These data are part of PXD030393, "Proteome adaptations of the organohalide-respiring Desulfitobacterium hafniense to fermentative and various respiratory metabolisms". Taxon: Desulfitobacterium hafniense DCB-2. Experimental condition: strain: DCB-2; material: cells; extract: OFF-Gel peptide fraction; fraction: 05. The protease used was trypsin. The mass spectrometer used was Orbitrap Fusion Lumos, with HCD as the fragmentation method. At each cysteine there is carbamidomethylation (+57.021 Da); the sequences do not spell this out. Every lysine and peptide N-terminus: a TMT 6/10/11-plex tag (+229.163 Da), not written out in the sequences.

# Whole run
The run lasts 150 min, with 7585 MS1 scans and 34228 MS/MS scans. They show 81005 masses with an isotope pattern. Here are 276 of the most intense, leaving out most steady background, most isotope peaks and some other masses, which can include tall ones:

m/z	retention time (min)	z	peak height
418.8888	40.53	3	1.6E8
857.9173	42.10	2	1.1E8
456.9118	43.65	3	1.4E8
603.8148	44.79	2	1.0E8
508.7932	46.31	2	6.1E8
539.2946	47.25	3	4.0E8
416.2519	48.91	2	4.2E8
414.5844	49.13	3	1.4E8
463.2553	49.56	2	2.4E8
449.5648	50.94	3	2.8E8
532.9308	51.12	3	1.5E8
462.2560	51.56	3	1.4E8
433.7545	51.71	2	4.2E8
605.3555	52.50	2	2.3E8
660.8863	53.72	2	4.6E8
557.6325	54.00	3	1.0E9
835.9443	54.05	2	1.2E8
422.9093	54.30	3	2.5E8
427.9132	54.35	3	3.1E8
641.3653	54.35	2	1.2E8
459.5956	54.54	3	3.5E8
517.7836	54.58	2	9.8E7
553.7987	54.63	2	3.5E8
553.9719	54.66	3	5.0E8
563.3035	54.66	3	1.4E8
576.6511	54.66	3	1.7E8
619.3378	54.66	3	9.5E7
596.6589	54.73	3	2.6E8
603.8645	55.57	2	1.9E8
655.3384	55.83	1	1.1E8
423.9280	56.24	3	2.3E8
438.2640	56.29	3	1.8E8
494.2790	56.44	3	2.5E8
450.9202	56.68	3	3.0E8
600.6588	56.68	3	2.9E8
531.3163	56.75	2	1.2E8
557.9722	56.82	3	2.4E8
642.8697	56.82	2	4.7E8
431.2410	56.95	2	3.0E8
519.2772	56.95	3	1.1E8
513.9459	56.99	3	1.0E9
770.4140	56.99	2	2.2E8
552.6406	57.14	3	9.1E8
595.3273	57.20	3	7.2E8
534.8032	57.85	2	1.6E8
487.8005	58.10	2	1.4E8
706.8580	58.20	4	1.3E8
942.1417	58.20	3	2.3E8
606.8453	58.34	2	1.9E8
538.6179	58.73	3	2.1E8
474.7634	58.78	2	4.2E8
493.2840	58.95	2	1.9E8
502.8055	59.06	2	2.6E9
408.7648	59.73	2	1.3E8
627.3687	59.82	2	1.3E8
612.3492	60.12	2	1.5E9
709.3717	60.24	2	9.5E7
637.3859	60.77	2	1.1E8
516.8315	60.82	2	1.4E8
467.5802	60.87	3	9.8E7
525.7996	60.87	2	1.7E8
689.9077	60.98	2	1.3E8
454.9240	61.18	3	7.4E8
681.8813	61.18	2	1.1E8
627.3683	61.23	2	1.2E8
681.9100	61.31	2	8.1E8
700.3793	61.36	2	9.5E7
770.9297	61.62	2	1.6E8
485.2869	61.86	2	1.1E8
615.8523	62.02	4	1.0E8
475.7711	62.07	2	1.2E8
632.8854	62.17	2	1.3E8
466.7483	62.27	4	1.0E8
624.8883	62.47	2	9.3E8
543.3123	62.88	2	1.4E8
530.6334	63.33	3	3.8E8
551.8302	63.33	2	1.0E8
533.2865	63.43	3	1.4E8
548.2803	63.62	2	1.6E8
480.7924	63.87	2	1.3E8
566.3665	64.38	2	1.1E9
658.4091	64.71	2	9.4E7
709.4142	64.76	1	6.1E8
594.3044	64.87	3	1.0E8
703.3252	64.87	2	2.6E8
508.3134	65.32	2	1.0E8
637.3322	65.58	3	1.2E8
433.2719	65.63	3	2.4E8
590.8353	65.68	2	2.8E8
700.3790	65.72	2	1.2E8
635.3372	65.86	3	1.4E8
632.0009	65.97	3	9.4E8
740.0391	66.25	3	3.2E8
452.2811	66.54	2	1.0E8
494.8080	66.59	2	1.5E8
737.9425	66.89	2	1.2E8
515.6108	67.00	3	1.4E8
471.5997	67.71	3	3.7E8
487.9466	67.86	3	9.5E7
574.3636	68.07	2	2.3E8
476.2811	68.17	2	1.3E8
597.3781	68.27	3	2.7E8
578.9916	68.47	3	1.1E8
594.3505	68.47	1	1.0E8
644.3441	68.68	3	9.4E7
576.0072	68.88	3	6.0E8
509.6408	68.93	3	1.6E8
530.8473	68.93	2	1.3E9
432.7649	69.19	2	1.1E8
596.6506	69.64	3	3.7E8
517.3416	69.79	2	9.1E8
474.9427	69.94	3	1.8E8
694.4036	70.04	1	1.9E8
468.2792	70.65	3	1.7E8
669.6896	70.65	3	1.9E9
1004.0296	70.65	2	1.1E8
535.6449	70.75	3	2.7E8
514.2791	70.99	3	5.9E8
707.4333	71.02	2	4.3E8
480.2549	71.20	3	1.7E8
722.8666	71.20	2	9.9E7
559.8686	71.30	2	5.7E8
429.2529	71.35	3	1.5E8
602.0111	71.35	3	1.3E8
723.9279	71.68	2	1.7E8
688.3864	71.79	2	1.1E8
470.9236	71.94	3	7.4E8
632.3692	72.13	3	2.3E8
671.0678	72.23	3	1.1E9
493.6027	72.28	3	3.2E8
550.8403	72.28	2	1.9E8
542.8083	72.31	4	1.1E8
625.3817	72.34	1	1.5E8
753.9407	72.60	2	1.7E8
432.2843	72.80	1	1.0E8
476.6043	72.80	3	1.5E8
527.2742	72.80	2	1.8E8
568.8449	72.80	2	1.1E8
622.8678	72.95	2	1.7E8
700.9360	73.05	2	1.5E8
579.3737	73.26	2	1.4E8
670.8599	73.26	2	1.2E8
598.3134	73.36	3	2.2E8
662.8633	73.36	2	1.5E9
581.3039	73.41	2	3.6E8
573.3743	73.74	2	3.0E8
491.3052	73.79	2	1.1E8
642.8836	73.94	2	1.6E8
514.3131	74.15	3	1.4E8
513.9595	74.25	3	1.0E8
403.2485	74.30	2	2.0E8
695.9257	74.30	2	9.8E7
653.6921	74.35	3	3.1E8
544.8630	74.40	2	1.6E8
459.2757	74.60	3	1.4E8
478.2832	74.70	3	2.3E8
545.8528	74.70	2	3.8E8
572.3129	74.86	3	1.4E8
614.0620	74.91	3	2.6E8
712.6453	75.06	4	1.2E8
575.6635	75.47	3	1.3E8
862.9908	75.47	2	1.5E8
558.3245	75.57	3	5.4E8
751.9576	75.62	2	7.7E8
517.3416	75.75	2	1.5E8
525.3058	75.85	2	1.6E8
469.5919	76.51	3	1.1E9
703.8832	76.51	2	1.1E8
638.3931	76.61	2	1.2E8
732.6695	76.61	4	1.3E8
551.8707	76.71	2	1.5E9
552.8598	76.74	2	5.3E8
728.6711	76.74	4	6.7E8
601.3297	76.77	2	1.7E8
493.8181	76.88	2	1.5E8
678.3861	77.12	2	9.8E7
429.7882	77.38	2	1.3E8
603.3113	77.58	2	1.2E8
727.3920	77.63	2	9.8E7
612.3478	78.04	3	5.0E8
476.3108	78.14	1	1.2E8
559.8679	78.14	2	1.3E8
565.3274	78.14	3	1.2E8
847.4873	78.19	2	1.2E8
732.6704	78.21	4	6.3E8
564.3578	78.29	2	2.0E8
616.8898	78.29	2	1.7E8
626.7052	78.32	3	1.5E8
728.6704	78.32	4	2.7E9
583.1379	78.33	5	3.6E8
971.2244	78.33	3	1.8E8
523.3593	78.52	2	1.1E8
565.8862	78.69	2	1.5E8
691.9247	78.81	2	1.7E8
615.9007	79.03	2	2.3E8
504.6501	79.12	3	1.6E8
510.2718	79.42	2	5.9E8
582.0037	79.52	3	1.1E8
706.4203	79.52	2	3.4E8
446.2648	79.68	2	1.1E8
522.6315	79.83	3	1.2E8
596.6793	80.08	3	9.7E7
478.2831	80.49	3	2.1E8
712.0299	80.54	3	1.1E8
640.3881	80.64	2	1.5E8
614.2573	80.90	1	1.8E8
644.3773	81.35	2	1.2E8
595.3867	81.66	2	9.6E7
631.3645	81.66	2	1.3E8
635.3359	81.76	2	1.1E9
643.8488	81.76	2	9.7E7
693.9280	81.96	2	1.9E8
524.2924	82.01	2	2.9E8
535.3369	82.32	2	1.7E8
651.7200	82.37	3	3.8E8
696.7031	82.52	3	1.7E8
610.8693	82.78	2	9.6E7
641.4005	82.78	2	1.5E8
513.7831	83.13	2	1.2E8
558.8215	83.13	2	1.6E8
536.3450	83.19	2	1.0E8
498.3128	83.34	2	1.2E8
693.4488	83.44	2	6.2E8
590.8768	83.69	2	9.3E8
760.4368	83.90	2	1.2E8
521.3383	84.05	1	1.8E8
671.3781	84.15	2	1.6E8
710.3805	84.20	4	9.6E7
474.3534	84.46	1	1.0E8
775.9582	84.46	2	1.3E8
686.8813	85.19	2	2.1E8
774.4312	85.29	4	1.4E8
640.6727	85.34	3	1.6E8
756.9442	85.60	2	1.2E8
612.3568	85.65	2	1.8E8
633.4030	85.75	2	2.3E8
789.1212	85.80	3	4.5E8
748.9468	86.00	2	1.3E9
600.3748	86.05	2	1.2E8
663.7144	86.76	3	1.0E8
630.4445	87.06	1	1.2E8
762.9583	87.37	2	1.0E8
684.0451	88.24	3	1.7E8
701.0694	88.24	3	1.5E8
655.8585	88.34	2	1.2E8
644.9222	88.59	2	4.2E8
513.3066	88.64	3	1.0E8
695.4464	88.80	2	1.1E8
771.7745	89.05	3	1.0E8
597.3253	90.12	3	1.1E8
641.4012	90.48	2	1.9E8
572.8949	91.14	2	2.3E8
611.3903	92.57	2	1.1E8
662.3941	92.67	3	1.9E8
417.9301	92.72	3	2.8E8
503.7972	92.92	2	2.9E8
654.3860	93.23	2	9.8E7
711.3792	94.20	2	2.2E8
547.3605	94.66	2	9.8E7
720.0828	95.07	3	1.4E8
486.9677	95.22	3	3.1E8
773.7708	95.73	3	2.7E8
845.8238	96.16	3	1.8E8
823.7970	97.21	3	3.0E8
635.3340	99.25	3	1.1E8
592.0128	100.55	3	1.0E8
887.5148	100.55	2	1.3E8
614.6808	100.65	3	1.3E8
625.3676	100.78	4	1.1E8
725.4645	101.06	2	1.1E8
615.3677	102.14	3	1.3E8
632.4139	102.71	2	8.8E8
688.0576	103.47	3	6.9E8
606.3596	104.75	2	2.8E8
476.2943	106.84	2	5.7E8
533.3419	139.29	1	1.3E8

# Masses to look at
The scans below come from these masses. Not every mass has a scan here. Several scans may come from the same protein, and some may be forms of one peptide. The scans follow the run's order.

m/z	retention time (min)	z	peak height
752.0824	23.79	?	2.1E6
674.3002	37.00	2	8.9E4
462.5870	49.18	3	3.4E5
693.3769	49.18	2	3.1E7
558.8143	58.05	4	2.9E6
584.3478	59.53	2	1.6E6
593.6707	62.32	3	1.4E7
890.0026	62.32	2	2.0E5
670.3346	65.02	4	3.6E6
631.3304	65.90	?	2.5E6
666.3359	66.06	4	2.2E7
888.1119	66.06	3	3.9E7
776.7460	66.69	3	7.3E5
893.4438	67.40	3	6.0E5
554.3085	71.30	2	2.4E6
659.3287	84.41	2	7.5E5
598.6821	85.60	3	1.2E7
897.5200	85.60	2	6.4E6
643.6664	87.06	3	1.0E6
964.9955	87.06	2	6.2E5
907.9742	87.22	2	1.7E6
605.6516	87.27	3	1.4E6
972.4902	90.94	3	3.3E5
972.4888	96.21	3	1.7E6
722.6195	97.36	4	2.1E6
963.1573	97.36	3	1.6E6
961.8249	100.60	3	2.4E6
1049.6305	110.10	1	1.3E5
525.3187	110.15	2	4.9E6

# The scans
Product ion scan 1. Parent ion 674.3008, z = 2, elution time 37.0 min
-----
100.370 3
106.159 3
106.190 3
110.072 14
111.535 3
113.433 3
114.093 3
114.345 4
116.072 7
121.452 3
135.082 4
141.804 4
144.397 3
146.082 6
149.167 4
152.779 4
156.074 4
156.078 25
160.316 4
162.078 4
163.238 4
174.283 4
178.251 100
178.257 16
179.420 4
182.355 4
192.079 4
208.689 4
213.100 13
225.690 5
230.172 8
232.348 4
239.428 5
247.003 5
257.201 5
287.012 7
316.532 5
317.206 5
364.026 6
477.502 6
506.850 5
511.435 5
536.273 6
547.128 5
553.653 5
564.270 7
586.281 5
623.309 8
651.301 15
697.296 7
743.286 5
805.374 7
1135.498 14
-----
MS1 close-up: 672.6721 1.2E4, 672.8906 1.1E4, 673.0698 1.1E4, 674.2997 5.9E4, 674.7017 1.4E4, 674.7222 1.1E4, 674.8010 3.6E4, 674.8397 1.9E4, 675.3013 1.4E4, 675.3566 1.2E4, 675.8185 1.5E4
Proposed peptide: SSCSPGGTGDGH
Certainty: near certain, 99%
Ion assignments: 110.072 (H immonium), 156.078 (y1+), 213.100 (y2+), 230.172 (cleaved tag), 317.206 (b1+), 536.273 (a3+), 564.270 (b3+), 623.309 (a4+), 651.301 (b4+), 697.296 (y8+), 805.374 (b6+), 1135.498 (b10+)

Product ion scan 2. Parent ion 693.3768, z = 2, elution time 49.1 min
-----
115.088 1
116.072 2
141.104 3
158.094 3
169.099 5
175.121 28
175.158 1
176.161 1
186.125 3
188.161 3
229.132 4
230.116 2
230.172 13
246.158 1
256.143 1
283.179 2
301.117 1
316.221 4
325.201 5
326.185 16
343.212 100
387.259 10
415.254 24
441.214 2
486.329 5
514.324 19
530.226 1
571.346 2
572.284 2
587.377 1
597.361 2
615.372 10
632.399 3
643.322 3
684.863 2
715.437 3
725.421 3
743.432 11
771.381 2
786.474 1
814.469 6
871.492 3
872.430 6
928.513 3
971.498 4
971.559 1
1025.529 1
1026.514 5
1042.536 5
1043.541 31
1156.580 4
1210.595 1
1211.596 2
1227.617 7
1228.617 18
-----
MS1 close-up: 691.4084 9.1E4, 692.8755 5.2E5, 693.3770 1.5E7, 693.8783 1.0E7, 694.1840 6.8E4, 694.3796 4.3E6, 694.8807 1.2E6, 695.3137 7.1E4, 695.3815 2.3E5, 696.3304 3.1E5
Proposed peptide: NAVTQAGGDPAR
Certainty: near certain, 99%
Ion assignments: 141.104 (internal-PA-CO), 158.094 (y1-NH3+), 169.099 (internal-PA), 175.121 (y1+), 229.132 (y2-NH3+), 230.116 (internal-TQ), 230.172 (cleaved tag), 246.158 (y2+), 301.117 (internal-AGGD), 316.221 (a1+), 325.201 (y3-H2O+), 326.185 (y3-NH3+), 343.212 (y3+), 387.259 (a2+), 415.254 (b2+), 441.214 (y4-NH3+), 486.329 (a3+), 514.324 (b3+), 572.284 (y6+), 587.377 (a4+), 597.361 (b4-H2O+), 615.372 (b4+), 643.322 (y7+), 684.863 (precursor-NH3++), 715.437 (a5+), 725.421 (b5-H2O+), 743.432 (b5+), 771.381 (y8+), 786.474 (a6+), 814.469 (b6+), 871.492 (b7+), 872.430 (y9+), 928.513 (b8+), 971.498 (y10+), 1025.529 (b9-H2O+), 1026.514 (b9-NH3+), 1042.536 (y11+), 1043.541 (b9+)

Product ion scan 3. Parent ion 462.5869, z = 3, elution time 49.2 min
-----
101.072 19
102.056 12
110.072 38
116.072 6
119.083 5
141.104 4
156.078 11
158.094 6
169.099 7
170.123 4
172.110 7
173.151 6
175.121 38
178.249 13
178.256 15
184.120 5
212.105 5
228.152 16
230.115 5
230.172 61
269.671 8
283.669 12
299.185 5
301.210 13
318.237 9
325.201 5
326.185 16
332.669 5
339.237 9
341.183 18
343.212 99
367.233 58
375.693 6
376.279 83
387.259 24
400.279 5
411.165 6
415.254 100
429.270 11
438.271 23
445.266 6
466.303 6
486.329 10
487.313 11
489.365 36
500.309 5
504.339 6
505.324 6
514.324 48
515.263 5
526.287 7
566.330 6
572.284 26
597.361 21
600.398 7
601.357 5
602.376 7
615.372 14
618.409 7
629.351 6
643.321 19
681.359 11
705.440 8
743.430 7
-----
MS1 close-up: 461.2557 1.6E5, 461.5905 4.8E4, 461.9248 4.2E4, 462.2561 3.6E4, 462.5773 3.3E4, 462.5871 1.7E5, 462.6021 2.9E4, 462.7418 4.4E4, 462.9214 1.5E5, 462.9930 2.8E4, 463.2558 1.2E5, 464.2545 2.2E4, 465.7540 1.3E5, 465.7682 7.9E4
Same neutral mass as scan 2, at another charge and at about the same time. Recurring here: that scan's b2+, b3+, b4+, b5+, y1+, y3+, y6+ and y7+.
Proposed peptide: NAVTQAGGDPAR
Certainty: near certain, 98%
Ion assignments: 101.072 (Q immonium), 141.104 (internal-PA-CO), 158.094 (y1-NH3+), 169.099 (internal-PA), 172.110 (y3++), 175.121 (y1+), 212.105 (internal-TQ-H2O), 230.115 (internal-TQ), 230.172 (cleaved tag), 325.201 (y3-H2O+), 326.185 (y3-NH3+), 343.212 (y3+), 387.259 (a2+), 415.254 (b2+), 486.329 (a3+), 514.324 (b3+), 515.263 (y5+), 572.284 (y6+), 597.361 (b4-H2O+), 615.372 (b4+), 643.321 (y7+), 743.430 (b5+)

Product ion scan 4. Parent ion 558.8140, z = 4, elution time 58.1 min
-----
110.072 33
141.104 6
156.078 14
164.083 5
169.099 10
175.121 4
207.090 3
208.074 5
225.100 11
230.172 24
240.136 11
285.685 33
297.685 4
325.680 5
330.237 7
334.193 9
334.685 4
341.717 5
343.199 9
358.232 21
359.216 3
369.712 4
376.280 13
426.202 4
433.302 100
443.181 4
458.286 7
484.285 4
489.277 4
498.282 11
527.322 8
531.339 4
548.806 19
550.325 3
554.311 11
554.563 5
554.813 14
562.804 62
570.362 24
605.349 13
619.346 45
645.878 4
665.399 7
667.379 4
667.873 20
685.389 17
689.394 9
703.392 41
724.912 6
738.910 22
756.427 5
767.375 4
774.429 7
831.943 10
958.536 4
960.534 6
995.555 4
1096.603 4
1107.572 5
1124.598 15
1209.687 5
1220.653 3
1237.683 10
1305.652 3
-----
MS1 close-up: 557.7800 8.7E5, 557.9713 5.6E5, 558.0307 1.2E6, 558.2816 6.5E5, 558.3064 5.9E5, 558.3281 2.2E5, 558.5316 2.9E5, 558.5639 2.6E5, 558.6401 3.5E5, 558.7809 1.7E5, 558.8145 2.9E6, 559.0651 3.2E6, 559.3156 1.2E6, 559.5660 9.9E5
Proposed peptide: QPARPSEEIPAAAN(+0.98)HGK
Certainty: near certain, 99%
Ion assignments: 110.072 (H immonium), 141.104 (internal-PA-CO), 169.099 (internal-PA), 230.172 (cleaved tag), 240.136 (internal-PAA), 285.685 (y3++), 330.237 (a1+), 334.685 (y4-NH3++), 341.717 (b4++), 343.199 (y4++), 358.232 (b1+), 376.280 (y1+), 426.202 (internal-PAAAN(+0.98)), 433.302 (y2+), 443.181 (internal-PSEE), 489.277 (b7-H2O++), 498.282 (b7++), 554.311 (precursor-H2O++++), 554.563 (precursor-NH3++++), 562.804 (b8++), 570.362 (y3+), 619.346 (b9++), 665.399 (b4-NH3+), 667.379 (y4-H2O+), 667.873 (b10++), 685.389 (y4+), 703.392 (b11++), 738.910 (b12++), 756.427 (y5+), 774.429 (b13++), 831.943 (b14++), 995.555 (b7+), 1096.603 (a8+), 1107.572 (b8-NH3+), 1124.598 (b8+), 1209.687 (a9+), 1220.653 (b9-NH3+), 1237.683 (b9+)

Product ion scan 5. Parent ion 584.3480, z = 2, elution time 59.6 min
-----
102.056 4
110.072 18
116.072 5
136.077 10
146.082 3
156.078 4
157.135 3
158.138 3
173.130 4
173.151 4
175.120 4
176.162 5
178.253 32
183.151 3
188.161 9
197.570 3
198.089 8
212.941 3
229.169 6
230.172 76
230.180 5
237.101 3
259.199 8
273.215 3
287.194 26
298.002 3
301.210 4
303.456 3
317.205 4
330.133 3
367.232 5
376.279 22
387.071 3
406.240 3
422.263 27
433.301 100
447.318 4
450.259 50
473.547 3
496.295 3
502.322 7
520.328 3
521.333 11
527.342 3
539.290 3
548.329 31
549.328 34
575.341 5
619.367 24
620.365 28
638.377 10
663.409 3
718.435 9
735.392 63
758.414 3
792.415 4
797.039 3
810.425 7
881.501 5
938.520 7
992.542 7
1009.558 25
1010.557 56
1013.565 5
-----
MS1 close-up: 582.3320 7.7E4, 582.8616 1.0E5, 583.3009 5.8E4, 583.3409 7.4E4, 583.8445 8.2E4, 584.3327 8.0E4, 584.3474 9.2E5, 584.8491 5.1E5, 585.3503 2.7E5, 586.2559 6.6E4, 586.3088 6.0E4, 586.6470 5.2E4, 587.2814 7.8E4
Proposed peptide: GYVAN(+0.98)GK
Certainty: near certain, 99%
Ion assignments: 136.077 (Y immonium), 230.172 (cleaved tag), 259.199 (a1+), 287.194 (b1+), 376.279 (y1+), 422.263 (a2+), 433.301 (y2+), 450.259 (b2+), 521.333 (a3+), 548.329 (y3+), 549.328 (b3+), 575.341 (precursor-H2O++), 619.367 (y4+), 620.365 (b4+), 718.435 (y5+), 735.392 (b5+), 792.415 (b6+), 881.501 (y6+)

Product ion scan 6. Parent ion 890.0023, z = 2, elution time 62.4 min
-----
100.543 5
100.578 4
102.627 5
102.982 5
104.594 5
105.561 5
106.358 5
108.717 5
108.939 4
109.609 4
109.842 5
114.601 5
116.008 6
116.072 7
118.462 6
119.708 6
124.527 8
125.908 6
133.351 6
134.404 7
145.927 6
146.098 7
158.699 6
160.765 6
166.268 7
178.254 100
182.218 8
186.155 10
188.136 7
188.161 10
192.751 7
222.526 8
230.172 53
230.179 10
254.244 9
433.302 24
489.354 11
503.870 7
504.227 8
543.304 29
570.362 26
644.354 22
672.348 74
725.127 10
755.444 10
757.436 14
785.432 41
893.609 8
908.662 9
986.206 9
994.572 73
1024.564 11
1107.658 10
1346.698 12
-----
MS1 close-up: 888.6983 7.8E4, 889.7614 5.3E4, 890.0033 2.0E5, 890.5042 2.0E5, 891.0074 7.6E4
Proposed peptide: PSEEIPAAANHGK
Certainty: near certain, 99%
Ion assignments: 230.172 (cleaved tag), 433.302 (y2+), 543.304 (b3+), 570.362 (y3+), 644.354 (a4+), 672.348 (b4+), 755.444 (y5+), 757.436 (a5+), 785.432 (b5+), 994.572 (y8+), 1024.564 (b8+), 1107.658 (y9+), 1346.698 (b11+)

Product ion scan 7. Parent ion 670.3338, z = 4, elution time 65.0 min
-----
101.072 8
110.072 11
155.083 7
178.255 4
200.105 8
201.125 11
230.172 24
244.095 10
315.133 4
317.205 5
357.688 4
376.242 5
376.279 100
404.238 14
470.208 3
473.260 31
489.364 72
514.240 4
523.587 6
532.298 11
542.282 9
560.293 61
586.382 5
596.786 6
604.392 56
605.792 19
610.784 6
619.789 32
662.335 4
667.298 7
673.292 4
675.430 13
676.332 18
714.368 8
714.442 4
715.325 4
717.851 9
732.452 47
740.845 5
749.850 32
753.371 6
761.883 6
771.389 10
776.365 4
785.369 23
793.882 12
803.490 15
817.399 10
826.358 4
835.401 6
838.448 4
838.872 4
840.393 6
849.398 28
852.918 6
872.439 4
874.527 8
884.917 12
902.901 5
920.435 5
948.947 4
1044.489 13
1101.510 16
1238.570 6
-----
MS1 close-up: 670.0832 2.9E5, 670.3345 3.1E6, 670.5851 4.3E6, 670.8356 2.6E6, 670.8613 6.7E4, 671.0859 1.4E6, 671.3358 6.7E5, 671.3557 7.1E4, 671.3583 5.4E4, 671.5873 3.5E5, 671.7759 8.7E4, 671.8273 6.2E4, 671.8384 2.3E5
Proposed peptide: SSCSP(+15.99)GGTGDGHLM(+15.99)AQAAGADLK
Certainty: toss-up, 40%
Could also be: other [toss-up, 60%]
Ion assignments: 101.072 (Q immonium), 110.072 (H immonium), 200.105 (internal-AQ), 230.172 (cleaved tag), 244.095 (internal-GAD), 315.133 (internal-SP(+15.99)GG), 317.205 (b1+), 376.242 (a2+), 376.279 (y1+), 404.238 (b2+), 489.364 (y2+), 586.382 (y3-H2O+), 604.392 (y3+), 673.292 (b12++), 675.430 (y4+), 714.442 (y5-H2O+), 732.452 (y5+), 803.490 (y6+), 838.872 (b15++), 874.527 (y7+), 902.901 (b16++)

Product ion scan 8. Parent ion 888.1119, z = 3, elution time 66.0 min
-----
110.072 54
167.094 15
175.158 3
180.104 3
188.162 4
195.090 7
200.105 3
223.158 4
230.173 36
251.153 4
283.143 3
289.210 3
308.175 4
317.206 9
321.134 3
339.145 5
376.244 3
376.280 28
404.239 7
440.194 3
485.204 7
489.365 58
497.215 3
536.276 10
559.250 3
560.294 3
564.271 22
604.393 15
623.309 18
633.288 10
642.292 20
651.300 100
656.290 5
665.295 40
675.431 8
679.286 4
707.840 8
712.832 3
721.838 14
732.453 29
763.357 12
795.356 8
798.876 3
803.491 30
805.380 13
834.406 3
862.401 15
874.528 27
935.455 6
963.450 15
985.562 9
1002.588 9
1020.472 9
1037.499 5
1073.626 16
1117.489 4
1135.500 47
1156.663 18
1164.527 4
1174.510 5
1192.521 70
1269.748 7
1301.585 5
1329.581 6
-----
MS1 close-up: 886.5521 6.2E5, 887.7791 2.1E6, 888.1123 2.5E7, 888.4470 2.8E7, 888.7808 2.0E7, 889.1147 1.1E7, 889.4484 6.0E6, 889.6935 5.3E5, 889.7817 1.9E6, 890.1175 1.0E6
Against scan 1, this peptide measures about 1314.73 Da heavier. Shared peaks include that scan's b1+, b3+, b4+, b6+ and b10+.
Proposed peptide: SSCSPGGTGDGHLM(+15.99)AQAAGADLK
Certainty: near certain, 99%
Ion assignments: 110.072 (H immonium), 167.094 (internal-GH-CO), 195.090 (internal-GH), 200.105 (internal-AQ), 223.158 (internal-HL-CO), 230.173 (cleaved tag), 251.153 (internal-HL), 289.210 (a1+), 308.175 (internal-GHL), 317.206 (b1+), 376.244 (a2+), 376.280 (y1+), 404.239 (b2+), 485.204 (internal-PGGTGD), 489.365 (y2+), 536.276 (a3+), 564.271 (b3+), 604.393 (y3+), 623.309 (a4+), 633.288 (b4-H2O+), 651.300 (b4+), 656.290 (b12-H2O++), 665.295 (b12++), 675.431 (y4+), 712.832 (b13-H2O++), 721.838 (b13++), 732.453 (y5+), 795.356 (b14++), 803.491 (y6+), 805.380 (b6+), 834.406 (a7+), 862.401 (b7+), 874.528 (y7+), 935.455 (a8+), 963.450 (b8+), 985.562 (y8-NH3+), 1002.588 (y8+), 1020.472 (b9+), 1073.626 (y9+), 1117.489 (b10-H2O+), 1135.500 (b10+), 1156.663 (y10-CH4SO+), 1164.527 (a11+), 1174.510 (b11-H2O+), 1192.521 (b11+), 1269.748 (y11-CH4SO+), 1301.585 (a12+), 1329.581 (b12+)

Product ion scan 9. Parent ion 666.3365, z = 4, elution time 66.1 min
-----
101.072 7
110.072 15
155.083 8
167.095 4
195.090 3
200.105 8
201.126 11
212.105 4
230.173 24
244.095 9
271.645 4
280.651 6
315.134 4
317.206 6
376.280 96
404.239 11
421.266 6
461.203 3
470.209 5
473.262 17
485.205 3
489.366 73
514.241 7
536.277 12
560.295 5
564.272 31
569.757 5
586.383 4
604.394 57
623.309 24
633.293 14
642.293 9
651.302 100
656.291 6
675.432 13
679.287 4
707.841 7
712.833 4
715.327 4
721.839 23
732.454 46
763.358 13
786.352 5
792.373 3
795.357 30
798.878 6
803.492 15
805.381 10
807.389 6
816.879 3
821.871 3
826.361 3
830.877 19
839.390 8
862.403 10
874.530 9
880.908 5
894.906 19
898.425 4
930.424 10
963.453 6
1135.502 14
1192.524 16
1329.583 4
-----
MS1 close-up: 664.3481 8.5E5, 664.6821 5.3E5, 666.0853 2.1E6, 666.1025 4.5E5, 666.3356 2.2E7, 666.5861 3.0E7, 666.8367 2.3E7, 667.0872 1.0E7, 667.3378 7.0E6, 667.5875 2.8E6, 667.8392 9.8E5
The same neutral mass as scan 8, at another charge and at about the same time. The peaks in common include that scan's b14++, y1+, y2+, y3+, y4+, y5+, y6+ and y7+.
Proposed peptide: SSCSPGGTGDGHLM(+15.99)AQAAGADLK
Certainty: near certain, 99%
Ion assignments: 101.072 (Q immonium), 110.072 (H immonium), 155.083 (internal-PG), 167.095 (internal-GH-CO), 195.090 (internal-GH), 200.105 (internal-AQ), 212.105 (internal-PGG), 230.173 (cleaved tag), 244.095 (internal-GAD), 315.134 (internal-AGAD), 317.206 (b1+), 376.280 (y1+), 404.239 (b2+), 485.205 (internal-PGGTGD), 489.366 (y2+), 536.277 (a3+), 564.272 (b3+), 586.383 (y3-H2O+), 604.394 (y3+), 623.309 (a4+), 633.293 (b4-H2O+), 651.302 (b4+), 656.291 (b12-H2O++), 675.432 (y4+), 712.833 (b13-H2O++), 721.839 (b13++), 732.454 (y5+), 786.352 (b14-H2O++), 795.357 (b14++), 803.492 (y6+), 805.381 (b6+), 821.871 (b15-H2O++), 830.877 (b15++), 862.403 (b7+), 874.530 (y7+), 894.906 (b16++), 930.424 (b17++), 963.453 (b8+), 1135.502 (b10+), 1192.524 (b11+), 1329.583 (b12+)

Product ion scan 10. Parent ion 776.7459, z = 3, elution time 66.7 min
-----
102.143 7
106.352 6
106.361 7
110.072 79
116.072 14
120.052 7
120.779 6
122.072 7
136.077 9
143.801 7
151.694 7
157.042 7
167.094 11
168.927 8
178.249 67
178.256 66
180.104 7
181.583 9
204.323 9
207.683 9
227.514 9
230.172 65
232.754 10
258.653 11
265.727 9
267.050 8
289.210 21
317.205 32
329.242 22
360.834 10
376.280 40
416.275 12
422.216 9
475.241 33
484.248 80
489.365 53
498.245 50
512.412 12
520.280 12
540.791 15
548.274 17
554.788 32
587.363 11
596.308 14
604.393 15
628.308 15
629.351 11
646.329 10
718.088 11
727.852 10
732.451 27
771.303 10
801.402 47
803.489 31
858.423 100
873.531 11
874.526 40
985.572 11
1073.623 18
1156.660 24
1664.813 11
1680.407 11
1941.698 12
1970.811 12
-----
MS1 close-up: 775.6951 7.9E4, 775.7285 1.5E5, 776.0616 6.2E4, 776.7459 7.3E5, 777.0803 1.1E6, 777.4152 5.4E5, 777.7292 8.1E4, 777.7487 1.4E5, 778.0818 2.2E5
Relative to scan 8, this peptide measures about 334.10 Da lighter. Recurring here: scan 8's b1+, y1+, y2+, y3+, y5+, y6+, y7+ and y9+. Moved by the same mass, divided by the ion's charge: that scan's b8+ to 629.351 (b5+ here), b10+ to 801.402 (b7+ here), b11+ to 858.423 (b8+ here), b12++ to 498.245 (b9++ here), b13++ to 554.788 (b10++ here).
Proposed peptide: SPGGTGDGHLM(+15.99)AQAAGADLK
Certainty: near certain, 99%
Ion assignments: 110.072 (H immonium), 230.172 (cleaved tag), 289.210 (a1+), 317.205 (b1+), 376.280 (y1+), 489.365 (y2+), 498.245 (b9++), 554.788 (b10++), 587.363 (y3-NH3+), 604.393 (y3+), 628.308 (b11++), 629.351 (b5+), 727.852 (b13++), 732.451 (y5+), 801.402 (b7+), 803.489 (y6+), 858.423 (b8+), 874.526 (y7+), 1073.623 (y9+), 1156.660 (y10-CH4SO+)

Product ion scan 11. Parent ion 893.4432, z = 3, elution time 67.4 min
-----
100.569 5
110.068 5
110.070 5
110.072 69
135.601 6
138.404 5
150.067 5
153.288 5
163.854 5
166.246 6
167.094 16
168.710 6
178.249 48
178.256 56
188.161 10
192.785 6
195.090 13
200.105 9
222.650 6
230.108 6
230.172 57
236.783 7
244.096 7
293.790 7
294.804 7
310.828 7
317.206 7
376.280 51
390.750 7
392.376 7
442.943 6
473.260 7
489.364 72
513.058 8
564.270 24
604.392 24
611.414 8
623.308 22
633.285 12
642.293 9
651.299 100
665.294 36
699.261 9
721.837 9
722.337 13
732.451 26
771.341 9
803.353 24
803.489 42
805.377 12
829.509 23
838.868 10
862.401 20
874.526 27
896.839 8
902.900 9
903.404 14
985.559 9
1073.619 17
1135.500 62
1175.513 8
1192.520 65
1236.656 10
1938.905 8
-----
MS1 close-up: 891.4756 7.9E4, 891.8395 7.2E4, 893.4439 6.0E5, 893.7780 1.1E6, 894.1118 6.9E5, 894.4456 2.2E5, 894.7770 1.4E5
Relative to scan 9, this peptide measures about 15.99 Da heavier. Recurring here: scan 9's b11+, b13++, y1+, y2+, y3+, y5+, y6+ and y7+. Moved by the same mass, divided by the ion's charge: scan 9's b14++ to 803.353, b15++ to 838.868, b16++ to 902.900.
Proposed peptide: SSCSPGGTGDGHLM(+31.99)AQAAGADLK
Certainty: very likely, 90%
Ion assignments: 110.072 (H immonium), 167.094 (internal-GH-CO), 195.090 (internal-GH), 200.105 (internal-AQ), 230.172 (cleaved tag), 244.096 (internal-GAD), 317.206 (b1+), 376.280 (y1+), 489.364 (y2+), 564.270 (b3+), 604.392 (y3+), 623.308 (a4+), 651.299 (b4+), 665.294 (b12++), 721.837 (b13++), 722.337 (b13++ isotope), 732.451 (y5+), 803.353 (b14++), 803.489 (y6+), 805.377 (b6+), 838.868 (b15++), 862.401 (b7+), 874.526 (y7+), 902.900 (b16++), 903.404 (b16++ isotope), 985.559 (y8-NH3+), 1073.619 (y9+), 1135.500 (b10+), 1192.520 (b11+), 1236.656 (y10+)

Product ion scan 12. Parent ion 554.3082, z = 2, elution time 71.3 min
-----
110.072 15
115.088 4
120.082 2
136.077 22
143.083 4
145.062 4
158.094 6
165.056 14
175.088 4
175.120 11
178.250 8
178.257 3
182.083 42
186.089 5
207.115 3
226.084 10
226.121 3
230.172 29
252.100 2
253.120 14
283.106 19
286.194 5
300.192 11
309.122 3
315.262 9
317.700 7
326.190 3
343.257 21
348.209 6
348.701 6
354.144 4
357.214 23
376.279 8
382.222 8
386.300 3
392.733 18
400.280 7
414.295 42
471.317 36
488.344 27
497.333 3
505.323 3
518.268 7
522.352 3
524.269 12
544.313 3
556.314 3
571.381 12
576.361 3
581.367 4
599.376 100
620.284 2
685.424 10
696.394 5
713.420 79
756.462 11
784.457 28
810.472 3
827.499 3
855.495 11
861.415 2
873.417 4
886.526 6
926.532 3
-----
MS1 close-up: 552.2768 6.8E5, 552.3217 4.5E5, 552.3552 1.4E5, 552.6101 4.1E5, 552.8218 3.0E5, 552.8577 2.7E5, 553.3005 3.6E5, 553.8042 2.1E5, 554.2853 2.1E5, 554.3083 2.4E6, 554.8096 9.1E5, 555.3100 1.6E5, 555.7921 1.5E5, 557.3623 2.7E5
Proposed peptide: IAGQNAAAY
Certainty: near certain, 99%
Ion assignments: 115.088 (internal-AA-CO), 136.077 (Y immonium), 143.083 (internal-AA), 158.094 (internal-GQ-CO), 182.083 (y1+), 186.089 (internal-GQ), 230.172 (cleaved tag), 253.120 (y2+), 315.262 (a1+), 343.257 (b1+), 386.300 (a2+), 414.295 (b2+), 471.317 (b3+), 571.381 (a4+), 581.367 (b4-H2O+), 599.376 (b4+), 685.424 (a5+), 696.394 (b5-NH3+), 713.420 (b5+), 756.462 (a6+), 784.457 (b6+), 827.499 (a7+), 855.495 (b7+), 926.532 (b8+)

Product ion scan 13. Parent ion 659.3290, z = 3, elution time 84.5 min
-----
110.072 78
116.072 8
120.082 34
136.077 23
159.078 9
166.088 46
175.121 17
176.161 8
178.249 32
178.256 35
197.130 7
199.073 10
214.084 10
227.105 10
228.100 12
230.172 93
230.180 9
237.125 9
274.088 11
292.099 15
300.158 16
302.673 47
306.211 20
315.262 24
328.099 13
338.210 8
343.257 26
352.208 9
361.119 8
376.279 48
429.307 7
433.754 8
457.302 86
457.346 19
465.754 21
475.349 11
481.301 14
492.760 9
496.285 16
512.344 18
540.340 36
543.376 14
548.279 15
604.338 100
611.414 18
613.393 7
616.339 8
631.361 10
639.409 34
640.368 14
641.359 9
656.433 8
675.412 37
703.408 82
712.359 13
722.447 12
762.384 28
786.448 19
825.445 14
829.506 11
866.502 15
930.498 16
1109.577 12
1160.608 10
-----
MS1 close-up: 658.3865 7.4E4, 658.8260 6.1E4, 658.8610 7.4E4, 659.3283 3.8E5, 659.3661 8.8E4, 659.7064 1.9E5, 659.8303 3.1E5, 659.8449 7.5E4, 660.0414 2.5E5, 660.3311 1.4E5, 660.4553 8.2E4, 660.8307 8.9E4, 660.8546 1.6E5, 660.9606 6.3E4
Proposed peptide: unknown

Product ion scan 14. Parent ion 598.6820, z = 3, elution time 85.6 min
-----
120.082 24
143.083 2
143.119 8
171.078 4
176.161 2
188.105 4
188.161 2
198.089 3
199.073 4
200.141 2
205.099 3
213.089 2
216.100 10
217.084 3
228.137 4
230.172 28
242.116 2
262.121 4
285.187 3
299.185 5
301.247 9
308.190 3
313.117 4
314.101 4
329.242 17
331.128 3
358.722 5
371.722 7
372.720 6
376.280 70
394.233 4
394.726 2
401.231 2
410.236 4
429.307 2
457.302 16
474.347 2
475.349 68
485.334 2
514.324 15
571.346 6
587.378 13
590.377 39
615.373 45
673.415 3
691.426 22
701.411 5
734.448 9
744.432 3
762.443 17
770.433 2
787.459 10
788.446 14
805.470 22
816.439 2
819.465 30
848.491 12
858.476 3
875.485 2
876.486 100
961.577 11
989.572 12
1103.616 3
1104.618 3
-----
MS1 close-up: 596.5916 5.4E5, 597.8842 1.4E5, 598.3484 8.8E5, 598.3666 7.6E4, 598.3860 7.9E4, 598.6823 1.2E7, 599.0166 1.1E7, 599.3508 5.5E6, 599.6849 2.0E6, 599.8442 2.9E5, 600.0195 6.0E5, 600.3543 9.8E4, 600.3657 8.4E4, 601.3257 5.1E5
Proposed peptide: VQGTFGGINTDVK
Certainty: near certain, 99%
Ion assignments: 120.082 (F immonium), 188.105 (internal-NT-CO), 198.089 (internal-NT-H2O), 199.073 (internal-TD-H2O), 200.141 (internal-IN-CO), 205.099 (internal-FG), 216.100 (internal-NT), 217.084 (internal-TD), 228.137 (internal-IN), 230.172 (cleaved tag), 262.121 (internal-FGG), 301.247 (a1+), 313.117 (internal-NTD-H2O), 329.242 (b1+), 331.128 (internal-NTD), 376.280 (y1+), 394.233 (y5-H2O++), 394.726 (y5-NH3++), 429.307 (a2+), 457.302 (b2+), 475.349 (y2+), 514.324 (b3+), 587.378 (a4+), 590.377 (y3+), 615.373 (b4+), 673.415 (y4-H2O+), 691.426 (y4+), 734.448 (a5+), 744.432 (b5-H2O+), 762.443 (b5+), 787.459 (y5-H2O+), 788.446 (y5-NH3+), 805.470 (y5+), 819.465 (b6+), 848.491 (a7+), 858.476 (b7-H2O+), 876.486 (b7+), 961.577 (a8+), 989.572 (b8+), 1103.616 (b9+), 1104.618 (b9+ isotope)

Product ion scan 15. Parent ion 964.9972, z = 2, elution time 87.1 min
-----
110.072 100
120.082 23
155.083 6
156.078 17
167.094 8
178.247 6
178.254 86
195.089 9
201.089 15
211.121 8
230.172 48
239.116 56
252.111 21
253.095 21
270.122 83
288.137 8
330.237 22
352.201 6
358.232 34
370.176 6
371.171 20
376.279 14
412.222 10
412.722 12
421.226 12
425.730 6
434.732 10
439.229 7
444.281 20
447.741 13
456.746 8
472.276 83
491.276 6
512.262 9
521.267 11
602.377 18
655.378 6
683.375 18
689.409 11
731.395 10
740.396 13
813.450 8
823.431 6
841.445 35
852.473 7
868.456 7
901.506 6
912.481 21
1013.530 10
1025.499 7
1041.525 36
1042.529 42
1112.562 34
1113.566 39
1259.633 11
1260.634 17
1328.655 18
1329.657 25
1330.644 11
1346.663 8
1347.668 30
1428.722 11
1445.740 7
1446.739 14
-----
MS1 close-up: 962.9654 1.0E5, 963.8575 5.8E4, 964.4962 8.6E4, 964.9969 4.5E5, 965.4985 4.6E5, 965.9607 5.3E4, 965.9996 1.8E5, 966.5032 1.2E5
Proposed peptide: QNPNGTAEAFSVLTHN
Certainty: near certain, 99%
Ion assignments: 110.072 (H immonium), 120.082 (F immonium), 201.089 (internal-AE), 211.121 (internal-TH-CO), 230.172 (cleaved tag), 239.116 (internal-TH), 252.111 (y2-H2O+), 253.095 (y2-NH3+), 270.122 (y2+), 330.237 (a1+), 352.201 (internal-LTH), 358.232 (b1+), 370.176 (internal-PNGT), 371.171 (y3+), 444.281 (a2+), 472.276 (b2+), 655.378 (a4+), 683.375 (b4+), 740.396 (b5+), 813.450 (a6+), 823.431 (b6-H2O+), 841.445 (b6+), 912.481 (b7+), 1013.530 (a8+), 1041.525 (b8+), 1042.529 (b8+ isotope), 1112.562 (b9+), 1113.566 (b9+ isotope), 1259.633 (b10+), 1328.655 (b11-H2O+), 1329.657 (b11-H2O+ isotope), 1346.663 (b11+), 1445.740 (b12+)

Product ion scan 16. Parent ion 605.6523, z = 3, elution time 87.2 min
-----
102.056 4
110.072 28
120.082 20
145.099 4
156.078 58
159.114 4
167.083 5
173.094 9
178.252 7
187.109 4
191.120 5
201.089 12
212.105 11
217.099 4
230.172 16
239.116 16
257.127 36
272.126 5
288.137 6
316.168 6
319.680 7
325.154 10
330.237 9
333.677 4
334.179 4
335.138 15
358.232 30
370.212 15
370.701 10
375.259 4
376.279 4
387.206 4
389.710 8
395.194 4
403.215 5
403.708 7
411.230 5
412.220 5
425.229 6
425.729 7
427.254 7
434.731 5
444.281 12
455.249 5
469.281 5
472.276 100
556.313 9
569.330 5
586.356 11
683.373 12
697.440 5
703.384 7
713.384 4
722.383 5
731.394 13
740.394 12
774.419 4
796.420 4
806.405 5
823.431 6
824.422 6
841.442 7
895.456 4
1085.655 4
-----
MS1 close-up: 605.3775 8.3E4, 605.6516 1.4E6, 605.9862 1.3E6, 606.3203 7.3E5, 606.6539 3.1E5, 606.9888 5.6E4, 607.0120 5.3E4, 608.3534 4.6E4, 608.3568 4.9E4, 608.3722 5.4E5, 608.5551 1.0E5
Compared with scan 15, this peptide measures about 114.04 Da lighter. Shared peaks include that scan's b1+, b2+, b4+, b5+ and b6+. Moved by the same mass: scan 15's y2+ to 156.078 (y1+ here), y3+ to 257.127 (y2+ here).
Proposed peptide: QNPNGTAEAFSVLTH
Certainty: near certain, 99%
Ion assignments: 102.056 (E immonium), 110.072 (H immonium), 120.082 (F immonium), 145.099 (internal-TA-CO), 156.078 (y1+), 159.114 (internal-SV-CO), 173.094 (internal-TA), 187.109 (internal-SV), 201.089 (internal-AE), 212.105 (internal-NP), 230.172 (cleaved tag), 239.116 (y2-H2O+), 257.127 (y2+), 272.126 (internal-AEA), 316.168 (internal-FSV-H2O), 330.237 (a1+), 334.179 (internal-FSV), 358.232 (b1+), 370.212 (y3+), 444.281 (a2+), 455.249 (b2-NH3+), 469.281 (y4+), 472.276 (b2+), 556.313 (y5+), 569.330 (b3+), 683.373 (b4+), 703.384 (y6+), 722.383 (b5-H2O+), 740.394 (b5+), 774.419 (y7+), 823.431 (b6-H2O+), 824.422 (b6-NH3+), 841.442 (b6+), 895.456 (b7-NH3+)

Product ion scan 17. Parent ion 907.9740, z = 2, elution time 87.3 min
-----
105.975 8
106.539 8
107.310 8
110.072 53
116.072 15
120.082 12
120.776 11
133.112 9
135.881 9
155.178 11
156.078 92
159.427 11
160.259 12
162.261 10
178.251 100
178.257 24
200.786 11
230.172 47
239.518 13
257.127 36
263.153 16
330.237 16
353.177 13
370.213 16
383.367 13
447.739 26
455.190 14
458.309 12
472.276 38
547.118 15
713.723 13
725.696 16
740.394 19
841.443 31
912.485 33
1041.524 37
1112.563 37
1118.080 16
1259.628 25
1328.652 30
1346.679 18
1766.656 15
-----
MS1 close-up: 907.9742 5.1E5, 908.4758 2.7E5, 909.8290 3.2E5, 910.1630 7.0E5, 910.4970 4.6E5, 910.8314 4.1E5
Same neutral mass as scan 16, at another charge and at about the same time. Shared peaks include that scan's b2+, b5+, b6+, y1+, y2+ and y3+.
Proposed peptide: QNPNGTAEAFSVLTH
Certainty: near certain, 99%
Ion assignments: 110.072 (H immonium), 120.082 (F immonium), 156.078 (y1+), 230.172 (cleaved tag), 257.127 (y2+), 330.237 (a1+), 370.213 (y3+), 472.276 (b2+), 740.394 (b5+), 841.443 (b6+), 912.485 (b7+), 1041.524 (b8+), 1112.563 (b9+), 1259.628 (b10+), 1328.652 (b11-H2O+), 1346.679 (b11+)

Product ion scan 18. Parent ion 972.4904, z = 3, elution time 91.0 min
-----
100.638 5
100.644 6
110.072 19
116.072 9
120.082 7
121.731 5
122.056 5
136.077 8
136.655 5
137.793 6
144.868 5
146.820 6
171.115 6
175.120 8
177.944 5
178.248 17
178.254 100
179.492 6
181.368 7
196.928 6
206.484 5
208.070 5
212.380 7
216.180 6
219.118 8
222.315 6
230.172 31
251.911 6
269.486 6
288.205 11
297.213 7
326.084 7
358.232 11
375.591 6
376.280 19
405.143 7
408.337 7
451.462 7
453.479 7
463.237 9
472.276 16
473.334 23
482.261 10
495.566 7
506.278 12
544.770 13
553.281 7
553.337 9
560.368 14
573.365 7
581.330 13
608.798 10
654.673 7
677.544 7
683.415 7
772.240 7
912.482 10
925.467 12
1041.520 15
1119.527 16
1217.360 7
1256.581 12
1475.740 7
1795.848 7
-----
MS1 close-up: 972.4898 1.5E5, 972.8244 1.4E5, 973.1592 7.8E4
Proposed peptide: QNPNGTAEAFSVLTHNNGAAADW(+31.99)LR
Certainty: toss-up, 40%
Could also be: other [toss-up, 60%]
Ion assignments: 110.072 (H immonium), 120.082 (F immonium), 175.120 (y1+), 230.172 (cleaved tag), 288.205 (y2+), 358.232 (b1+), 405.143 (internal-ADW(+31.99)), 472.276 (b2+), 506.278 (y3+), 912.482 (b7+), 1041.520 (b8+), 1119.527 (y10+), 1256.581 (y11+)

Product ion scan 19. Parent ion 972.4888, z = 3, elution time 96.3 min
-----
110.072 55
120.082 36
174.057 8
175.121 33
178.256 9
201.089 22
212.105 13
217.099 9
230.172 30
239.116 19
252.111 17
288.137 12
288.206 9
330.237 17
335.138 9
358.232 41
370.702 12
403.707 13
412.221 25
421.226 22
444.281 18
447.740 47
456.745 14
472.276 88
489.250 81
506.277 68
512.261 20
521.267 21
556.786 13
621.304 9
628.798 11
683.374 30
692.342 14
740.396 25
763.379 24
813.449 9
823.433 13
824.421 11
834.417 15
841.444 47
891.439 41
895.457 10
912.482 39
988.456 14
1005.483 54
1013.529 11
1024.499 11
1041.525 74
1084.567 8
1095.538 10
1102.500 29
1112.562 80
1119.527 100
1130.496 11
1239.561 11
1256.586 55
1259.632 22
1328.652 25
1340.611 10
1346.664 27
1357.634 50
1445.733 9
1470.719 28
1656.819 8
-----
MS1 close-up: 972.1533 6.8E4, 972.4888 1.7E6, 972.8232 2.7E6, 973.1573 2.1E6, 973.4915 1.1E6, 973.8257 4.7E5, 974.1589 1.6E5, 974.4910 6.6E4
Compared with scan 15, the neutral mass is about 986.46 Da heavier. The peaks in common include scan 15's b5+, b6+, b7+, b8+, b9+, b10+, b11+ and b12+. Moved by the same mass: that scan's y2+ to 1256.586 (y11+ here), y3+ to 1357.634 (y12+ here).
Proposed peptide: QNPNGTAEAFSVLTHNNGAAADW(+31.99)LR
Certainty: very likely, 90%
Ion assignments: 110.072 (H immonium), 120.082 (F immonium), 175.121 (y1+), 201.089 (internal-AE), 212.105 (internal-NP), 230.172 (cleaved tag), 239.116 (internal-TH), 252.111 (internal-HN), 288.206 (y2+), 330.237 (a1+), 358.232 (b1+), 444.281 (a2+), 472.276 (b2+), 489.250 (y3-NH3+), 506.277 (y3+), 621.304 (y4+), 628.798 (y11++), 683.374 (b4+), 692.342 (y5+), 740.396 (b5+), 763.379 (y6+), 813.449 (a6+), 823.433 (b6-H2O+), 824.421 (b6-NH3+), 834.417 (y7+), 841.444 (b6+), 891.439 (y8+), 895.457 (b7-NH3+), 912.482 (b7+), 988.456 (y9-NH3+), 1005.483 (y9+), 1013.529 (a8+), 1024.499 (b8-NH3+), 1041.525 (b8+), 1084.567 (a9+), 1095.538 (b9-NH3+), 1102.500 (y10-NH3+), 1112.562 (b9+), 1119.527 (y10+), 1239.561 (y11-NH3+), 1256.586 (y11+), 1259.632 (b10+), 1328.652 (b11-H2O+), 1340.611 (y12-NH3+), 1346.664 (b11+), 1357.634 (y12+), 1445.733 (b12+), 1470.719 (y13+), 1656.819 (y15+)

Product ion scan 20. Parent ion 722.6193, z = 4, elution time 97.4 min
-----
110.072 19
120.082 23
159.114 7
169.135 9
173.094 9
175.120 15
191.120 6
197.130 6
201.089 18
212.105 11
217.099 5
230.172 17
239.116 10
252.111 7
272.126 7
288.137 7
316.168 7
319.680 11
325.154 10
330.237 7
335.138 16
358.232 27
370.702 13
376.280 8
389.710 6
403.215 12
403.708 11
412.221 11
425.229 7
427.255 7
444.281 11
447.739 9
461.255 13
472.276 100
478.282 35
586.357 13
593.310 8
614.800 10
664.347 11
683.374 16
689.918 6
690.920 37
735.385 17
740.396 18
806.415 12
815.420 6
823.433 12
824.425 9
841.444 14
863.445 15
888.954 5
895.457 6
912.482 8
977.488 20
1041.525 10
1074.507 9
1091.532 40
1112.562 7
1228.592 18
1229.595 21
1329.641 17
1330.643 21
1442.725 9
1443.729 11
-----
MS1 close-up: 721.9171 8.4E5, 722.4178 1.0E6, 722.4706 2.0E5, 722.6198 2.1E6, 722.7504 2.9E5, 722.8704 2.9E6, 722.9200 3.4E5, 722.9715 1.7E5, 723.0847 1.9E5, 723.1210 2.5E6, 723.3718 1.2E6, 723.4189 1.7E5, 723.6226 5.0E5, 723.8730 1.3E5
Compared with scan 19, the neutral mass is about 28.00 Da lighter. The peaks in common include that scan's b2+, b4+, b5+, b6+, b7+, b8+, b9+ and y1+. Shifted by that mass: scan 19's y3+ to 478.282, y4+ to 593.310, y5+ to 664.347, y6+ to 735.385, y7+ to 806.415.
Proposed peptide: QNPNGTAEAFSVLTHNNGAAADW(+3.99)LR
Certainty: very likely, 90%
Ion assignments: 110.072 (H immonium), 120.082 (F immonium), 173.094 (internal-TA), 175.120 (y1+), 201.089 (internal-AE), 212.105 (internal-NP), 230.172 (cleaved tag), 239.116 (internal-TH), 252.111 (internal-HN), 272.126 (internal-AEA), 330.237 (a1+), 358.232 (b1+), 444.281 (a2+), 461.255 (y3-NH3+), 472.276 (b2+), 478.282 (y3+), 593.310 (y4+), 614.800 (y11++), 664.347 (y5+), 683.374 (b4+), 735.385 (y6+), 740.396 (b5+), 806.415 (y7+), 823.433 (b6-H2O+), 824.425 (b6-NH3+), 841.444 (b6+), 863.445 (y8+), 895.457 (b7-NH3+), 912.482 (b7+), 977.488 (y9+), 1041.525 (b8+), 1074.507 (y10-NH3+), 1091.532 (y10+), 1112.562 (b9+), 1228.592 (y11+), 1229.595 (y11+ isotope), 1329.641 (y12+), 1330.643 (y12+ isotope), 1442.725 (y13+), 1443.729 (y13+ isotope)

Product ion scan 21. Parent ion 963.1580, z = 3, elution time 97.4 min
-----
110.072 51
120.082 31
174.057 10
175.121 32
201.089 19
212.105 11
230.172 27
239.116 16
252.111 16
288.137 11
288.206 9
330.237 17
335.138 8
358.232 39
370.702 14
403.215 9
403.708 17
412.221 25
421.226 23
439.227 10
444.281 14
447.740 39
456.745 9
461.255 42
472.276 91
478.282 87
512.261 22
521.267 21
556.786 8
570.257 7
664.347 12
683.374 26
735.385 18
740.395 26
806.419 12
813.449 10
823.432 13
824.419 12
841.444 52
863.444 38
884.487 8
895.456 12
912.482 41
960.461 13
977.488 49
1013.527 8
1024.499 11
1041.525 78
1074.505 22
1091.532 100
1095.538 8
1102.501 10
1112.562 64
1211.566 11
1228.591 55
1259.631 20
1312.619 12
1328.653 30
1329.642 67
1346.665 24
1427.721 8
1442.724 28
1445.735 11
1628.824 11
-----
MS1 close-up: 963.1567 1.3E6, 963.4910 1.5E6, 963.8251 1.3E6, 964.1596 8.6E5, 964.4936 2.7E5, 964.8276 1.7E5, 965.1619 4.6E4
The same neutral mass as scan 20, in a different charge state and at about the same time. Shared peaks include scan 20's y6+, y7+, y8+, y9+, y10+, y11+, y12+ and y13+.
Proposed peptide: QNPNGTAEAFSVLTHNNGAAADW(+3.99)LR
Certainty: very likely, 90%
Ion assignments: 110.072 (H immonium), 120.082 (F immonium), 175.121 (y1+), 201.089 (internal-AE), 212.105 (internal-NP), 230.172 (cleaved tag), 239.116 (internal-TH), 252.111 (internal-HN), 288.206 (y2+), 330.237 (a1+), 358.232 (b1+), 444.281 (a2+), 461.255 (y3-NH3+), 472.276 (b2+), 478.282 (y3+), 570.257 (internal-PNGTAE), 664.347 (y5+), 683.374 (b4+), 735.385 (y6+), 740.395 (b5+), 806.419 (y7+), 813.449 (a6+), 823.432 (b6-H2O+), 824.419 (b6-NH3+), 841.444 (b6+), 863.444 (y8+), 884.487 (a7+), 895.456 (b7-NH3+), 912.482 (b7+), 960.461 (y9-NH3+), 977.488 (y9+), 1013.527 (a8+), 1024.499 (b8-NH3+), 1041.525 (b8+), 1074.505 (y10-NH3+), 1091.532 (y10+), 1095.538 (b9-NH3+), 1112.562 (b9+), 1211.566 (y11-NH3+), 1228.591 (y11+), 1259.631 (b10+), 1312.619 (y12-NH3+), 1328.653 (b11-H2O+), 1329.642 (y12+), 1346.665 (b11+), 1427.721 (b12-H2O+), 1442.724 (y13+), 1445.735 (b12+), 1628.824 (y15+)

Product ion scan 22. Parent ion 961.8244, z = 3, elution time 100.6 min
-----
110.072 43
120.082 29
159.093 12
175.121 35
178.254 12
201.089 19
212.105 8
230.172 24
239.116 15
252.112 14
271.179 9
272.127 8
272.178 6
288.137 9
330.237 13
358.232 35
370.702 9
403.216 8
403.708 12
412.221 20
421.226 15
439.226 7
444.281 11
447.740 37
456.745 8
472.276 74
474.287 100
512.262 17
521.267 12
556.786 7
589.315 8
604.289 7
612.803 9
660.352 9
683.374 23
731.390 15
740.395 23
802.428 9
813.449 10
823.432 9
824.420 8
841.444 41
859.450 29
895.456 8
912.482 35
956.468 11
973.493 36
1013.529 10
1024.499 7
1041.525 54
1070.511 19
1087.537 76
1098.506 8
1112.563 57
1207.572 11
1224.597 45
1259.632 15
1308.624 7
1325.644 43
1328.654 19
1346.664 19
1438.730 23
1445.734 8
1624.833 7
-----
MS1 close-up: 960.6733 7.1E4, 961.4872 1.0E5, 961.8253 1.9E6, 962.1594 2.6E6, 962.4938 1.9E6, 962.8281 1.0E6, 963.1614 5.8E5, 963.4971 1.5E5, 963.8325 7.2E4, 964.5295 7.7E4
Relative to scan 20, this peptide measures about 4.00 Da lighter. Shared peaks include that scan's b2+, b4+, b5+, b6+, b7+, b8+, b9+ and y1+. Moved by the same mass: scan 20's y3+ to 474.287, y4+ to 589.315, y5+ to 660.352, y6+ to 731.390, y7+ to 802.428.
Proposed peptide: QNPNGTAEAFSVLTHNNGAAADWLR
Certainty: near certain, 99%
Ion assignments: 110.072 (H immonium), 120.082 (F immonium), 159.093 (W immonium), 175.121 (y1+), 201.089 (internal-AE), 212.105 (internal-NP), 230.172 (cleaved tag), 239.116 (internal-TH), 252.112 (internal-HN), 271.179 (y2-NH3+), 272.127 (internal-AEA), 330.237 (a1+), 358.232 (b1+), 421.226 (y8-H2O++), 444.281 (a2+), 472.276 (b2+), 474.287 (y3+), 589.315 (y4+), 604.289 (y11-NH3++), 612.803 (y11++), 660.352 (y5+), 683.374 (b4+), 731.390 (y6+), 740.395 (b5+), 802.428 (y7+), 813.449 (a6+), 823.432 (b6-H2O+), 824.420 (b6-NH3+), 841.444 (b6+), 859.450 (y8+), 895.456 (b7-NH3+), 912.482 (b7+), 956.468 (y9-NH3+), 973.493 (y9+), 1013.529 (a8+), 1024.499 (b8-NH3+), 1041.525 (b8+), 1070.511 (y10-NH3+), 1087.537 (y10+), 1112.563 (b9+), 1207.572 (y11-NH3+), 1224.597 (y11+), 1259.632 (b10+), 1308.624 (y12-NH3+), 1325.644 (y12+), 1328.654 (b11-H2O+), 1346.664 (b11+), 1438.730 (y13+), 1445.734 (b12+), 1624.833 (y15+)

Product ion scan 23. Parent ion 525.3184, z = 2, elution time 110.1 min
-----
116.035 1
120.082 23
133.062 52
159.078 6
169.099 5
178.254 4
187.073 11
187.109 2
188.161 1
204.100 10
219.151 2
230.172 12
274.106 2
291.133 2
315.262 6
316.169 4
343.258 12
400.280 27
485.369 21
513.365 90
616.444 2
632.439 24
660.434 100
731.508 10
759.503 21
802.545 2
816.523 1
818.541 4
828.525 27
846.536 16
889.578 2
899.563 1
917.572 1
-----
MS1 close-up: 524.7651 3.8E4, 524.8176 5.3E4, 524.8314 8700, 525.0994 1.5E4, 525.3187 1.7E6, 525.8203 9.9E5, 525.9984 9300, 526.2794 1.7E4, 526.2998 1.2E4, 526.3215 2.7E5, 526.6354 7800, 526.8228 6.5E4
Proposed peptide: LGLFVSAN
Certainty: near certain, 99%
Ion assignments: 116.035 (y1-NH3+), 120.082 (F immonium), 133.062 (y1+), 159.078 (internal-SA), 169.099 (internal-VS-H2O), 187.073 (y2-NH3+), 187.109 (internal-VS), 204.100 (y2+), 230.172 (cleaved tag), 274.106 (y3-NH3+), 291.133 (y3+), 315.262 (a1+), 343.258 (b1+), 400.280 (b2+), 485.369 (a3+), 513.365 (b3+), 632.439 (a4+), 660.434 (b4+), 731.508 (a5+), 759.503 (b5+), 818.541 (a6+), 828.525 (b6-H2O+), 846.536 (b6+), 889.578 (a7+), 899.563 (b7-H2O+), 917.572 (b7+)

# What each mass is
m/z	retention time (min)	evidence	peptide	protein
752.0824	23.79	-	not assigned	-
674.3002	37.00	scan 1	SSCSPGGTGDGH	Urocanate reductase (B8FSI5)
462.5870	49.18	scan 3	NAVTQAGGDPAR	Urocanate reductase (B8FSI5)
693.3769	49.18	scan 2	NAVTQAGGDPAR	Urocanate reductase (B8FSI5)
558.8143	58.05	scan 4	QPARPSEEIPAAAN(+0.98)HGK	Polymer-forming cytoskeletal protein (B8FVN9)
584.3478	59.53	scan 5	GYVAN(+0.98)GK	Urocanate reductase (B8FSI5)
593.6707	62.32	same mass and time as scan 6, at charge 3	PSEEIPAAANHGK	Polymer-forming cytoskeletal protein (B8FVN9)
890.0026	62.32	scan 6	PSEEIPAAANHGK	Polymer-forming cytoskeletal protein (B8FVN9)
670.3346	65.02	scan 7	SSCSP(+15.99)GGTGDGHLM(+15.99)AQAAGADLK (only a guess)	Urocanate reductase (B8FSI5), if the peptide is right
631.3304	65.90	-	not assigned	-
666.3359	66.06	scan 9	SSCSPGGTGDGHLM(+15.99)AQAAGADLK	Urocanate reductase (B8FSI5)
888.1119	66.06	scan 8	SSCSPGGTGDGHLM(+15.99)AQAAGADLK	Urocanate reductase (B8FSI5)
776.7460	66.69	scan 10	SPGGTGDGHLM(+15.99)AQAAGADLK	Urocanate reductase (B8FSI5)
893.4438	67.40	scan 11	SSCSPGGTGDGHLM(+31.99)AQAAGADLK	Urocanate reductase (B8FSI5)
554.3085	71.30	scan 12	IAGQNAAAY	Urocanate reductase (B8FSI5)
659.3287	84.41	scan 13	not assigned	-
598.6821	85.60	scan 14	VQGTFGGINTDVK	Urocanate reductase (B8FSI5)
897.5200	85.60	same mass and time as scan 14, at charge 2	VQGTFGGINTDVK	Urocanate reductase (B8FSI5)
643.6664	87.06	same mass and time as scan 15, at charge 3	QNPNGTAEAFSVLTHN	Urocanate reductase (B8FSI5)
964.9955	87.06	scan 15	QNPNGTAEAFSVLTHN	Urocanate reductase (B8FSI5)
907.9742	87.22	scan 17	QNPNGTAEAFSVLTH	Urocanate reductase (B8FSI5)
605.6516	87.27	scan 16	QNPNGTAEAFSVLTH	Urocanate reductase (B8FSI5)
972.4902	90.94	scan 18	QNPNGTAEAFSVLTHNNGAAADW(+31.99)LR (only a guess)	Urocanate reductase (B8FSI5), if the peptide is right
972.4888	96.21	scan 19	QNPNGTAEAFSVLTHNNGAAADW(+31.99)LR	Urocanate reductase (B8FSI5)
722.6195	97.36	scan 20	QNPNGTAEAFSVLTHNNGAAADW(+3.99)LR	Urocanate reductase (B8FSI5)
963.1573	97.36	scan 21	QNPNGTAEAFSVLTHNNGAAADW(+3.99)LR	Urocanate reductase (B8FSI5)
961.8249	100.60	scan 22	QNPNGTAEAFSVLTHNNGAAADWLR	Urocanate reductase (B8FSI5)
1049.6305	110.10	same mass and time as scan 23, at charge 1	LGLFVSAN	Urocanate reductase (B8FSI5)
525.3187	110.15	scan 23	LGLFVSAN	Urocanate reductase (B8FSI5)

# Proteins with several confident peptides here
- Scans 1, 2, 3, 5, 8, 9, 10, 11, 12, 14, 15, 16, 17, 19, 20, 21, 22 and 23: 11 peptides of Urocanate reductase (Dhaf_3960, B8FSI5). These scans cover residues 120-131, 219-243, 347-369, 450-457, 482-488, 515-527 and 567-575 of its 577 residues. Scans 7 and 18 may belong here too.
- Scans 4 and 6: 2 peptides of Polymer-forming cytoskeletal protein (Dhaf_4436, B8FVN9). These scans cover residues 127-143 of its 187 residues.